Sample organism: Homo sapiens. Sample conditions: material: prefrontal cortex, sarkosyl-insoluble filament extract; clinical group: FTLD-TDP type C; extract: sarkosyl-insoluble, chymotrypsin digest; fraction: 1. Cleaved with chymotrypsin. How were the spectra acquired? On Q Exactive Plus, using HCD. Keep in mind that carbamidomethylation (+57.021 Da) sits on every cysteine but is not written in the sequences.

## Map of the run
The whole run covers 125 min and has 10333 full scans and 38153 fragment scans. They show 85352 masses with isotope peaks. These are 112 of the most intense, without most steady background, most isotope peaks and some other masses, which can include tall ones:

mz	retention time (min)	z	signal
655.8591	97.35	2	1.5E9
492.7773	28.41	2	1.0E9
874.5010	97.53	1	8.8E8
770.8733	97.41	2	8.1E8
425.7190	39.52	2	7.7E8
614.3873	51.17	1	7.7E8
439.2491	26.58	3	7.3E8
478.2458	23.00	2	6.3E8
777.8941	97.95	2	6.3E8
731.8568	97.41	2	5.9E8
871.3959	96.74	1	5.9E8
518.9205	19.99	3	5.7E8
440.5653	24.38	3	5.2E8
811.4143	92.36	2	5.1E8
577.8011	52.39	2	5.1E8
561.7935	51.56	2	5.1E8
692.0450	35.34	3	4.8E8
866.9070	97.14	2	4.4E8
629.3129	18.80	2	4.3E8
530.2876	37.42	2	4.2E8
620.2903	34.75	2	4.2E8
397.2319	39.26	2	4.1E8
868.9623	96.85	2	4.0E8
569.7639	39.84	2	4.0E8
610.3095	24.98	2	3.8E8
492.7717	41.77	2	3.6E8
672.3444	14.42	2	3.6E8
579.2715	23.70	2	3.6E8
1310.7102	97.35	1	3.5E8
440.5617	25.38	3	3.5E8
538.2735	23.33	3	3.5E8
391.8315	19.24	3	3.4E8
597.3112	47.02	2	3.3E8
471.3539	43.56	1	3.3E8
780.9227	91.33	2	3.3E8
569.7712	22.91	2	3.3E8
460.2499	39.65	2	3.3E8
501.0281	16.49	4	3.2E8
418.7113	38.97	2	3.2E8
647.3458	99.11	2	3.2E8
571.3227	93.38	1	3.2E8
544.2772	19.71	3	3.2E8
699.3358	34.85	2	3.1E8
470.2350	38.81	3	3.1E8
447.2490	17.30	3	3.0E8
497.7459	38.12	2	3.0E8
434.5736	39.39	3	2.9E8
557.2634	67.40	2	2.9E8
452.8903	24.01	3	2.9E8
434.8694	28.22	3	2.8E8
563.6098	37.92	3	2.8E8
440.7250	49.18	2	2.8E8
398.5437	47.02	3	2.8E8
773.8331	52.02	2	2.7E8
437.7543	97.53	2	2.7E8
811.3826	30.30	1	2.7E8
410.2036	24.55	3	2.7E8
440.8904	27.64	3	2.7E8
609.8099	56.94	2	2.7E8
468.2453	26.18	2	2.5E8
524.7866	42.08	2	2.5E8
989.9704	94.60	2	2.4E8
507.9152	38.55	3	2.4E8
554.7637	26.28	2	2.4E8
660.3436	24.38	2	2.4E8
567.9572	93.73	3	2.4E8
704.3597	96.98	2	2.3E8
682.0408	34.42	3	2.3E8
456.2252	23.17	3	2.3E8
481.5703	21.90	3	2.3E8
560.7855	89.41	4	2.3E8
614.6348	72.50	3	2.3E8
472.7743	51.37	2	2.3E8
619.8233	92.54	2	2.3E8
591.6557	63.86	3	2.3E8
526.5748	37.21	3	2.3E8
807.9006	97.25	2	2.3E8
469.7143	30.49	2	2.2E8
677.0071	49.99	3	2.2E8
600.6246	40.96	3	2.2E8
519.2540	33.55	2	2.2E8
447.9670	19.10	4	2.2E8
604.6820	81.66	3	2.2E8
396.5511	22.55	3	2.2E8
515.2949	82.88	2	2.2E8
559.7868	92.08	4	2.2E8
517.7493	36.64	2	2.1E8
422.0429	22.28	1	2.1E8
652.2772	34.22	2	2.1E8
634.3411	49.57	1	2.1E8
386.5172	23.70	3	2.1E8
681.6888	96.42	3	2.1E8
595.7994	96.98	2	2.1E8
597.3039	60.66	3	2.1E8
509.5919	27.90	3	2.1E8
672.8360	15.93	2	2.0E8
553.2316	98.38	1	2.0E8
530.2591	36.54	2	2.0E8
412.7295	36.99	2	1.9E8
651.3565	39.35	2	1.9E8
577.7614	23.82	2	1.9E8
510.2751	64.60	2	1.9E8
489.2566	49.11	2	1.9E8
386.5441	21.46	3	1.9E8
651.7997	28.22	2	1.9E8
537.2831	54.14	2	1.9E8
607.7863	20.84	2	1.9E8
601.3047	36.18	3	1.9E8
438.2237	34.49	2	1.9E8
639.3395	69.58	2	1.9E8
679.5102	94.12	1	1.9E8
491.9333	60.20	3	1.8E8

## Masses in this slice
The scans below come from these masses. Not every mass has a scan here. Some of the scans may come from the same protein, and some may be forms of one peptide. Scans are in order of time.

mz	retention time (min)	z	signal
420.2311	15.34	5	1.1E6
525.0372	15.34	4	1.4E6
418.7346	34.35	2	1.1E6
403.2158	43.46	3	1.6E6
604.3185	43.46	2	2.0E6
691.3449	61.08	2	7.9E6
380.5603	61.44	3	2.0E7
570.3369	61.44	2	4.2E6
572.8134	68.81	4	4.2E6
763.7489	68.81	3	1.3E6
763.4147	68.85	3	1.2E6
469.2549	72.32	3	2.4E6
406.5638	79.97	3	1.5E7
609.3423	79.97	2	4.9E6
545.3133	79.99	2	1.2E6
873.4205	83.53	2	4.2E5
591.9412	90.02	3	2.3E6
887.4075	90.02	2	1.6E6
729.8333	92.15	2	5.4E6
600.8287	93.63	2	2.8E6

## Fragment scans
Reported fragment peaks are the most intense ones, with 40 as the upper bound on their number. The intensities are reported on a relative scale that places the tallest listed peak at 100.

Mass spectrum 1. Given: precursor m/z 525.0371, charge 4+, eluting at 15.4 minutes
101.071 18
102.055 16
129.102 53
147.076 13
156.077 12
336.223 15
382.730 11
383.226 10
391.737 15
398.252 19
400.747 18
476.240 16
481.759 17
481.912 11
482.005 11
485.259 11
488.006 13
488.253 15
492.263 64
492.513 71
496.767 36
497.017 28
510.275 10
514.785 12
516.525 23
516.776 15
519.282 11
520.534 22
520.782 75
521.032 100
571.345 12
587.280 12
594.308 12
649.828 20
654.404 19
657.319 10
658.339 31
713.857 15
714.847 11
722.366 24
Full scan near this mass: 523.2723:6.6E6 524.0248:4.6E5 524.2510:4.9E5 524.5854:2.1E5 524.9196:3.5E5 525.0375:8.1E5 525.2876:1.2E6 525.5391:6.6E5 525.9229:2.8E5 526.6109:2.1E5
Annotated peaks:
- y5²⁺, 336.223
- y6²⁺, 400.747
- y9²⁺, 594.308
- y10²⁺, 658.339
- y11²⁺, 722.366
- y11³⁺, 481.912
- b3, 398.252
- b5, 654.404
- b6²⁺, 391.737
- b11²⁺, 713.857
- b11³⁺, 476.240
- y10-NH3²⁺, 649.828
- b6-H2O²⁺, 382.730
- b6-NH3²⁺, 383.226
- parent-H2O⁴⁺, 520.534
- parent-NH3⁴⁺, 520.782
- Imm-Q, 101.071
- Imm-E, 102.055
- parent-NH3⁴⁺ M+1, 521.032
ID: RIQQKQQEEEERARRL
Conf.: strong
Other possibilities: none in contention
Protein: Zinc finger CCCH domain-containing protein 4 (ZC3H4, Q9UPT8)

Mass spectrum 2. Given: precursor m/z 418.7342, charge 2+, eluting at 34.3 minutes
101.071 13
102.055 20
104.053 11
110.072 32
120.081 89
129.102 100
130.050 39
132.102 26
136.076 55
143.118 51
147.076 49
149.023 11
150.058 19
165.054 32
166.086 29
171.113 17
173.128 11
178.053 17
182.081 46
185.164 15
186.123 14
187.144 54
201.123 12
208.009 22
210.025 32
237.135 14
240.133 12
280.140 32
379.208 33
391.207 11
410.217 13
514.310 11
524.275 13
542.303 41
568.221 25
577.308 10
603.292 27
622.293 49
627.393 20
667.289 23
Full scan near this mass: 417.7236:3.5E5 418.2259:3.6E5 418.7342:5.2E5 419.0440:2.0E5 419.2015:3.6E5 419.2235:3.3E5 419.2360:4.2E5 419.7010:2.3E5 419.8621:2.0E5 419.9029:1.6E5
Annotated peaks:
- y1, 182.081
- b5, 542.303
- b3-NH3, 240.133
- a5, 514.310
- parent-NH3²⁺, 410.217
- Imm-E, 102.055
- Imm-Y, 136.076
ID: KAGREIY
Conf.: very weak
Other possibilities: AAHVPTLQ, very weak
Protein: Titin (TTN, Q8WZ42), if the peptide is right

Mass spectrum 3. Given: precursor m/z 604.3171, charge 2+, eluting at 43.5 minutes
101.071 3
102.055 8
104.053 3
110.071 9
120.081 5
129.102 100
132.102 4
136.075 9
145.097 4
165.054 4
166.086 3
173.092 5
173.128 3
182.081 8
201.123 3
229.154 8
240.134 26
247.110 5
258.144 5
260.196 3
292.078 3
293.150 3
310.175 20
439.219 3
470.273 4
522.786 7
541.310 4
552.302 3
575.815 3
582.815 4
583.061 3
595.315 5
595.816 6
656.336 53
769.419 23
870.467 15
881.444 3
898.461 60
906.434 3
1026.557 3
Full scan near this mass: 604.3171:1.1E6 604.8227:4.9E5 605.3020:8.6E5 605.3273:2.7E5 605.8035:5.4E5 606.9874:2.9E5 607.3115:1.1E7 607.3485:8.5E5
Annotated peaks:
- y1, 182.081
- y2, 310.175
- y3, 439.219
- y4, 552.302
- b4, 470.273
- b5, 541.310
- b6, 656.336
- b7, 769.419
- b8, 898.461
- b9, 1026.557
- y2-NH3, 293.150
- b8-NH3, 881.444
- a8, 870.467
- parent-H2O²⁺, 595.315
- EK-H2O internal, 240.134
- EK internal, 258.144
- Imm-E, 102.055
- Imm-Y, 136.075
- parent-H2O²⁺ M+1, 595.816
ID: RAIEADIEKY
Conf.: very strong
Other possibilities: none in contention
Protein: 5'-nucleotidase domain-containing protein 3 (NT5DC3, Q86UY8)

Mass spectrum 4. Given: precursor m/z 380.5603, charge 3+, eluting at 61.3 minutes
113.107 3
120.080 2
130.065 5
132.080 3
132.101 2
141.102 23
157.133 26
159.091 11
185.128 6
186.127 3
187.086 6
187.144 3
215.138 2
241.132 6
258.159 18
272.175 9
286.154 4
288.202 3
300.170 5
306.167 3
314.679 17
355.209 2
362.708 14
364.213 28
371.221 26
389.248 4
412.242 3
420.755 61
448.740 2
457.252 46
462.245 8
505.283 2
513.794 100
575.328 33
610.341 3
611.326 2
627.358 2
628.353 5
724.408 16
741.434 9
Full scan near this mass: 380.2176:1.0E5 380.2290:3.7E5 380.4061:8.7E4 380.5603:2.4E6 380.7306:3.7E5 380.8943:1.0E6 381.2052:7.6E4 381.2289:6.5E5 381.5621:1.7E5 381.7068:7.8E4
Annotated peaks:
- y1, 132.101
- y2, 288.202
- y6, 741.434
- y6²⁺, 371.221
- y7²⁺, 420.755
- y8²⁺, 513.794
- b2, 300.170
- y5-NH3, 627.358
- y6-NH3, 724.408
- y6-NH3²⁺, 362.708
- y7-NH3²⁺, 412.242
- y8-NH3²⁺, 505.283
- a2, 272.175
- WV-CO internal, 258.159
- WV internal, 286.154
- PARER internal, 610.341
- Imm-W, 159.091
ID: IWVPARERL
Conf.: very strong
Other possibilities: none in contention
Protein: Disks large homolog 4 (DLG4, P78352)

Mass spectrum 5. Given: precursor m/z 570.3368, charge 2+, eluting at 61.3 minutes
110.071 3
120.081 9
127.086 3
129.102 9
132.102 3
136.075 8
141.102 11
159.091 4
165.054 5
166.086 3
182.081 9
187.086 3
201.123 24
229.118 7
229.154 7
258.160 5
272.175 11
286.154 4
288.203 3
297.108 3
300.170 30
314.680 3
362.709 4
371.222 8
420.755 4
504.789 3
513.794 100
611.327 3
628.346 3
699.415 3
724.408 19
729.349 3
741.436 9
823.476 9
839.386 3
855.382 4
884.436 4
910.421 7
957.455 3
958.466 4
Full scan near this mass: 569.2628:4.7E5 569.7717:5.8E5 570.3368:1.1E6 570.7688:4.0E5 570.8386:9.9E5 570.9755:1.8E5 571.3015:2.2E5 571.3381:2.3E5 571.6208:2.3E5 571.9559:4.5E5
Same neutral mass as scan 4, at another charge and at about the same time. The peaks in common include scan 4's b2, y1, y2, y6, y6²⁺, y7²⁺ and y8²⁺.
Annotated peaks:
- y1, 132.102
- y2, 288.203
- y6, 741.436
- y6²⁺, 371.222
- y7²⁺, 420.755
- y8²⁺, 513.794
- b2, 300.170
- b8²⁺, 504.789
- y6-NH3, 724.408
- y6-NH3²⁺, 362.709
- y7-NH3, 823.476
- a2, 272.175
- WV-CO internal, 258.160
- WV internal, 286.154
- Imm-W, 159.091
ID: IWVPARERL
Conf.: very strong
Other possibilities: none in contention
Protein: Disks large homolog 4 (DLG4, P78352)

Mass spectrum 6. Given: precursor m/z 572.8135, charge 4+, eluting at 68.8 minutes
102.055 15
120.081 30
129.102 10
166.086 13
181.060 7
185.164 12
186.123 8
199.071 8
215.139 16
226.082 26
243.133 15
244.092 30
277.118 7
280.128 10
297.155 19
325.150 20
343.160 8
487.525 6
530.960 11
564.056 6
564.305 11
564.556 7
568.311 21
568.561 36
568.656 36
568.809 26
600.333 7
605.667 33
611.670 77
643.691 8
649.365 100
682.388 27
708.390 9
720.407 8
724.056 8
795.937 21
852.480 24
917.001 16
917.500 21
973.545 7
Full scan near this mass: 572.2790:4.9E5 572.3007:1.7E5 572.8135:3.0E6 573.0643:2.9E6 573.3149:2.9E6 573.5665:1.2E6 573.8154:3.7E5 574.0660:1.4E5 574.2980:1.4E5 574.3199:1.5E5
Annotated peaks:
- y1, 166.086
- y6, 720.407
- y13²⁺, 795.937
- y13³⁺, 530.960
- y14²⁺, 852.480
- y14³⁺, 568.656
- y15²⁺, 917.001
- y15³⁺, 611.670
- y16²⁺, 973.545
- y16³⁺, 649.365
- y17³⁺, 682.388
- b2, 244.092
- b3, 343.160
- b18³⁺, 708.390
- b2-H2O, 226.082
- b3-H2O, 325.150
- a1, 102.055
- parent-H2O⁴⁺, 568.311
- parent-NH3⁴⁺, 568.561
- IT internal, 215.139
- LE internal, 243.133
- Imm-F, 120.081
- parent-NH3⁴⁺ M+1, 568.809
- y15²⁺ M+1, 917.500
ID: ENVLEINKRITEEQARKAF
Conf.: strong
Other possibilities: none in contention
Protein: Disks large homolog 4 (DLG4, P78352)

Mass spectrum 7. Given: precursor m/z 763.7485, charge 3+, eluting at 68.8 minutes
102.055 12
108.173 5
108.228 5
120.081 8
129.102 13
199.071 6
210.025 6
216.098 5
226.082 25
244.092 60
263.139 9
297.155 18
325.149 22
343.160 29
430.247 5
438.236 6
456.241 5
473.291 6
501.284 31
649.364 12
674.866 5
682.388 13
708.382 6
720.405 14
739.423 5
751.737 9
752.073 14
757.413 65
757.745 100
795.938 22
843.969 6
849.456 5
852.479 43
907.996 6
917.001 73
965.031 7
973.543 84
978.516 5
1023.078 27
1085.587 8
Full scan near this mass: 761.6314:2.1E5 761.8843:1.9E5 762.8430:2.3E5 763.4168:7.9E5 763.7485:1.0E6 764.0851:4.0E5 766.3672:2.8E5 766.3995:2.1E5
Annotated peaks:
- y7, 849.456
- y11²⁺, 674.866
- y13²⁺, 795.938
- y14²⁺, 852.479
- y15²⁺, 917.001
- y16²⁺, 973.543
- y16³⁺, 649.364
- y17²⁺, 1023.078
- y17³⁺, 682.388
- y18³⁺, 720.405
- b2, 244.092
- b3, 343.160
- b4, 456.241
- y14-NH3²⁺, 843.969
- y15-H2O²⁺, 907.996
- y16-NH3²⁺, 965.031
- b2-H2O, 226.082
- b3-H2O, 325.149
- b4-H2O, 438.236
- a1, 102.055
- a2, 216.098
- parent-H2O³⁺, 757.413
- parent-NH3³⁺, 757.745
- Imm-F, 120.081
ID: ENVLEINKRITEEQARKAF via the M+1 peak
Conf.: very strong
Other possibilities: none in contention
Protein: Disks large homolog 4 (DLG4, P78352)

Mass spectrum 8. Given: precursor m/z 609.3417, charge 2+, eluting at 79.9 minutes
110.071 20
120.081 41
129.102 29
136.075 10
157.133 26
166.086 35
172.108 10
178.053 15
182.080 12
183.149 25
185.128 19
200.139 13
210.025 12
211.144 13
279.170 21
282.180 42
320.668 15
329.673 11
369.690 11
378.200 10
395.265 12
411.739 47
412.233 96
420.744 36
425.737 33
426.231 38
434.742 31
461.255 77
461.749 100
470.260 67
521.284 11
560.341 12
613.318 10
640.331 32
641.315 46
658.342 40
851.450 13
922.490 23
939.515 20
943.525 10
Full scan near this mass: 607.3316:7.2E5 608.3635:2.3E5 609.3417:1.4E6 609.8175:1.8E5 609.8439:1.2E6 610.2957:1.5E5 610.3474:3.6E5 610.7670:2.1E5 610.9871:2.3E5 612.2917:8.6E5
Annotated peaks:
- y1, 166.086
- y2, 279.170
- y5, 560.341
- b5, 521.284
- b6, 658.342
- b6²⁺, 329.673
- b7²⁺, 378.200
- b8²⁺, 434.742
- b9, 939.515
- b9²⁺, 470.260
- b6-H2O, 640.331
- b6-NH3, 641.315
- b6-H2O²⁺, 320.668
- b7-NH3²⁺, 369.690
- b8-NH3, 851.450
- b8-H2O²⁺, 425.737
- b8-NH3²⁺, 426.231
- b9-NH3, 922.490
- b9-H2O²⁺, 461.255
- b9-NH3²⁺, 461.749
- a2, 172.108
- IA-CO internal, 157.133
- PI-CO internal, 183.149
- IA internal, 185.128
- PI internal, 211.144
- PIA internal, 282.180
- PIAI internal, 395.265
- Imm-H, 110.071
- Imm-F, 120.081
ID: QAAHLHPIAIF
Conf.: very strong
Other possibilities: none in contention
Protein: Disks large homolog 4 (DLG4, P78352)

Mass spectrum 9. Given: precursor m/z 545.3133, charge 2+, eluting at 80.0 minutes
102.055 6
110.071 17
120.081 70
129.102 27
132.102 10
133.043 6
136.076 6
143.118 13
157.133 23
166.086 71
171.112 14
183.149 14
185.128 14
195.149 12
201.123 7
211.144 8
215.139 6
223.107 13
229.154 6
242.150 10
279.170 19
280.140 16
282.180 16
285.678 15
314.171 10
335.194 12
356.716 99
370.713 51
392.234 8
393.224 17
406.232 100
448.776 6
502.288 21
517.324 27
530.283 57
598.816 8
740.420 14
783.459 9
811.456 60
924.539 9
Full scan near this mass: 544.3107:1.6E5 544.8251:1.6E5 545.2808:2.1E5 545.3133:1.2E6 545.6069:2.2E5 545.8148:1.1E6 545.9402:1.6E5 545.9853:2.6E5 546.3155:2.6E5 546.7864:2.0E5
Against scan 8, this peptide measures about 128.06 Da lighter. Shared peaks include that scan's y1 and y2. Shifted by that mass, divided by the ion's charge: scan 8's b5 to 393.224 (b4 here), b6 to 530.283 (b5 here), b7²⁺ to 314.171 (b6²⁺ here), b8²⁺ to 370.713 (b7²⁺ here), b9 to 811.456 (b8 here).
Annotated peaks:
- y1, 166.086
- y2, 279.170
- b3, 280.140
- b4, 393.224
- b5, 530.283
- b6²⁺, 314.171
- b7, 740.420
- b7²⁺, 370.713
- b8, 811.456
- b8²⁺, 406.232
- b9, 924.539
- a5, 502.288
- a8, 783.459
- IA-CO internal, 157.133
- PI-CO internal, 183.149
- IA internal, 185.128
- PI internal, 211.144
- PIA internal, 282.180
- Imm-H, 110.071
- Imm-F, 120.081
ID: AAHLHPIAIF
Conf.: very strong
Other possibilities: none in contention
Protein: Disks large homolog 4 (DLG4, P78352)

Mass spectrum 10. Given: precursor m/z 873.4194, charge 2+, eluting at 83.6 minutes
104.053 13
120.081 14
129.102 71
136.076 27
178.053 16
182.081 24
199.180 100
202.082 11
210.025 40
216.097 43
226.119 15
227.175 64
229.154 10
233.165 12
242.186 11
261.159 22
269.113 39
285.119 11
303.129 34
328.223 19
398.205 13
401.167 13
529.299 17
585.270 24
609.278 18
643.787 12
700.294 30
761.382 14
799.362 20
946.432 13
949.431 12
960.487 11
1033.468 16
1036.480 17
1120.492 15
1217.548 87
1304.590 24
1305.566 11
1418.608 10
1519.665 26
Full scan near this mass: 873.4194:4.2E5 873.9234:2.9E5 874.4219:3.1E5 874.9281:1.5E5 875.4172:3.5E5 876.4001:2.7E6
Annotated peaks:
- y1, 182.081
- y2, 269.113
- y5, 585.270
- y6, 700.294
- y7, 799.362
- y8, 946.432
- y9, 1033.468
- y10, 1120.492
- y11, 1217.548
- y11²⁺, 609.278
- y12, 1304.590
- y13, 1418.608
- y14, 1519.665
- b2, 227.175
- b3, 328.223
- b5, 529.299
- y12-H2O²⁺, 643.787
- a2, 199.180
- NS internal, 202.082
- TN internal, 216.097
- TNS-H2O internal, 285.119
- TNS internal, 303.129
- Imm-M, 104.053
- Imm-F, 120.081
- Imm-Y, 136.076
ID: LITNSPSSFVDKGMSY
Conf.: very strong
Other possibilities: none in contention
Protein: 5'-nucleotidase domain-containing protein 3 (NT5DC3, Q86UY8)

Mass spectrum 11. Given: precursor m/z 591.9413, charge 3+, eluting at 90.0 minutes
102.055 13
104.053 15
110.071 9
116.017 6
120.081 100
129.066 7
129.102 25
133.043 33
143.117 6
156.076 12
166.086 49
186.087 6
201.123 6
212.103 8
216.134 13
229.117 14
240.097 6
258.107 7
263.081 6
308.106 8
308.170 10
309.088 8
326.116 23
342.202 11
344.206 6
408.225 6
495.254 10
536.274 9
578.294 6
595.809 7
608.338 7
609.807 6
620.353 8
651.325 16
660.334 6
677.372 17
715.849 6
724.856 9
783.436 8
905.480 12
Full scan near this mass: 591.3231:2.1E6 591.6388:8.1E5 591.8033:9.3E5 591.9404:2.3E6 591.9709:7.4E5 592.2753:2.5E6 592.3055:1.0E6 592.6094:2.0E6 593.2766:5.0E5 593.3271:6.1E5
Annotated peaks:
- y1, 166.086
- y2, 326.116
- b9²⁺, 536.274
- b10²⁺, 609.807
- b11²⁺, 660.334
- b12²⁺, 724.856
- y2-H2O, 308.106
- b11-H2O²⁺, 651.325
- b12-H2O²⁺, 715.849
- EQ-H2O internal, 240.097
- EQ internal, 258.107
- Imm-E, 102.055
- Imm-F, 120.081
- Imm-C(cam), 133.043
ID: DRATKLEQEFTECF
Conf.: strong
Other possibilities: none in contention
Protein: Disks large homolog 4 (DLG4, P78352)
Looks chimeric with: LGHVGGVGIDMEISKNF (3+, m/z 591.64): b3 308.170, y3 408.225, y4 495.254, y5 608.338, b7 620.353, b8 677.372, b10 905.480

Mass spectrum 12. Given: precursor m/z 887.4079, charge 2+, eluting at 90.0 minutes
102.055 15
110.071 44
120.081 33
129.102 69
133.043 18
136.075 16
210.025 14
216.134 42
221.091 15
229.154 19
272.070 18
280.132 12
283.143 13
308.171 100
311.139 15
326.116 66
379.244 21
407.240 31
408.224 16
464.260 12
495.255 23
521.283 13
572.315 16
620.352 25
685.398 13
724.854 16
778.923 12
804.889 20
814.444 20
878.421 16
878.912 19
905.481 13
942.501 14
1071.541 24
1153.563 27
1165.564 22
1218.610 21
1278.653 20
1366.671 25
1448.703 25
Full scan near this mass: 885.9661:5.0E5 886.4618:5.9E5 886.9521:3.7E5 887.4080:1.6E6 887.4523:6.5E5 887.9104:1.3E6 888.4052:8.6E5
Annotated peaks:
- y2, 326.116
- b5, 572.315
- b6, 685.398
- b7, 814.444
- b8, 942.501
- b9, 1071.541
- b10, 1218.610
- b12, 1448.703
- b12²⁺, 724.854
- Imm-E, 102.055
- Imm-F, 120.081
- Imm-C(cam), 133.043
ID: DRATKLEQEFTECF
Conf.: very strong
Other possibilities: none in contention
Protein: Disks large homolog 4 (DLG4, P78352)

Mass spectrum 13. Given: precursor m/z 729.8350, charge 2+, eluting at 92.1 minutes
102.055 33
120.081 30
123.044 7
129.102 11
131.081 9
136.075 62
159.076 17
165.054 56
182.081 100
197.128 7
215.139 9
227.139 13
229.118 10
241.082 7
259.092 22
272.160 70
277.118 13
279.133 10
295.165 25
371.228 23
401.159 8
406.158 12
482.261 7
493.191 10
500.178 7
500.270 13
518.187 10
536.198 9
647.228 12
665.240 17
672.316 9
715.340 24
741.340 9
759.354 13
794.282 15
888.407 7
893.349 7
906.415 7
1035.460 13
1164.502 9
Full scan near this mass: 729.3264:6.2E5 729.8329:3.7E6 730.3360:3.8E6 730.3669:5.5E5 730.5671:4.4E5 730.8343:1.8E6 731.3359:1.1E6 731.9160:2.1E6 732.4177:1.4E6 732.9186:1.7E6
Annotated peaks:
- y1, 182.081
- y2, 295.165
- b2, 159.076
- b3, 272.160
- b4, 371.228
- b5, 500.270
- b7, 672.316
- b8, 759.354
- b9, 906.415
- b10, 1035.460
- b11, 1164.502
- b5-H2O, 482.261
- b8-H2O, 741.340
- b9-H2O, 888.407
- a2, 131.081
- VE internal, 229.118
- EE-H2O internal, 241.082
- EE internal, 259.092
- FE internal, 277.118
- FEE internal, 406.158
- SFEE internal, 493.191
- Imm-E, 102.055
- Imm-F, 120.081
- Imm-Y, 136.075
ID: SAIVEGDSFEEIY
Conf.: very strong
Other possibilities: none in contention
Protein: Disks large homolog 4 (DLG4, P78352)

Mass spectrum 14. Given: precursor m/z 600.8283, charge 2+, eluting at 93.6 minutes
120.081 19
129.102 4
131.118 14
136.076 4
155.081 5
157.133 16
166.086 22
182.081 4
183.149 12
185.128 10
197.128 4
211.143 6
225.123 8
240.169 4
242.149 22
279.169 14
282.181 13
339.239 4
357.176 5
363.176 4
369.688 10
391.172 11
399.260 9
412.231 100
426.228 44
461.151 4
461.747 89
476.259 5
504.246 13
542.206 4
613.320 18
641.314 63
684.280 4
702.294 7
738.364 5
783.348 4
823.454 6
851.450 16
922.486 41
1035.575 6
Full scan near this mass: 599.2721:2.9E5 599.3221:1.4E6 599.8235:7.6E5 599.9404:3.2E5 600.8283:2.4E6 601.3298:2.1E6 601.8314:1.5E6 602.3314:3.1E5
Compared with scan 8, this peptide measures about 17.03 Da lighter. Shared peaks include scan 8's y1 and y2. Shifted by that mass, divided by the ion's charge: that scan's b6 to 641.314, b7²⁺ to 369.688, b8²⁺ to 426.228, b9 to 922.486, b9²⁺ to 461.747.
Annotated peaks:
- y1, 166.086
- y2, 279.169
- b4, 391.172
- b6, 641.314
- b7, 738.364
- b7²⁺, 369.688
- b8, 851.450
- b8²⁺, 426.228
- b9, 922.486
- b9²⁺, 461.747
- b10, 1035.575
- a2, 155.081
- a4, 363.176
- a6, 613.320
- a8, 823.454
- IA-CO internal, 157.133
- PI-CO internal, 183.149
- IA internal, 185.128
- PI internal, 211.143
- PIA internal, 282.181
- Imm-F, 120.081
ID: [Gln->pyro-Glu]-QAAHLHPIAIF
Conf.: very strong
Other possibilities: none in contention
Protein: Disks large homolog 4 (DLG4, P78352)

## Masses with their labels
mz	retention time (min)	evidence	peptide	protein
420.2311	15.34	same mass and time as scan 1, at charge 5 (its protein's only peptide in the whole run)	RIQQKQQEEEERARRL	ZC3H4 (rests on one peptide)
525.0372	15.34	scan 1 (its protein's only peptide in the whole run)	RIQQKQQEEEERARRL	ZC3H4 (rests on one peptide)
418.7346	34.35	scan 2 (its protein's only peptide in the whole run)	KAGREIY (only a guess)	TTN, if the peptide is right (rests on one peptide)
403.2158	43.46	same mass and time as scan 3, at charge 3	RAIEADIEKY	NT5DC3
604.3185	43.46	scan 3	RAIEADIEKY	NT5DC3
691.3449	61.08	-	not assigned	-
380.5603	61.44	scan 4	IWVPARERL	DLG4
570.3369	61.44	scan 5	IWVPARERL	DLG4
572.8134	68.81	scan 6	ENVLEINKRITEEQARKAF	DLG4
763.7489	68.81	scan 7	ENVLEINKRITEEQARKAF via the M+1 peak	DLG4
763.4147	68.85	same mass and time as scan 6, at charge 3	ENVLEINKRITEEQARKAF	DLG4
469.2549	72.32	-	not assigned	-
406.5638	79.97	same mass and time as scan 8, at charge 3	QAAHLHPIAIF	DLG4
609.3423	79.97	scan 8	QAAHLHPIAIF	DLG4
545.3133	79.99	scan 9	AAHLHPIAIF	DLG4
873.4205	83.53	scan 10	LITNSPSSFVDKGMSY	NT5DC3
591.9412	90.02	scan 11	DRATKLEQEFTECF	DLG4
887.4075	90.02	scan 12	DRATKLEQEFTECF	DLG4
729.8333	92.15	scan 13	SAIVEGDSFEEIY	DLG4
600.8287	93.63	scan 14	[Gln->pyro-Glu]-QAAHLHPIAIF	DLG4

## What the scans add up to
- Scans 3 and 10: 2 peptides of 5'-nucleotidase domain-containing protein 3 (NT5DC3, Q86UY8). These scans cover residues 265-274 and 297-312 of its 548 residues.
- Scans 4, 5, 6, 7, 8, 9, 11, 12, 13 and 14: 6 peptides of Disks large homolog 4 (DLG4, P78352). These scans cover residues 639-649, 656-701 and 716-724 of its 724 residues.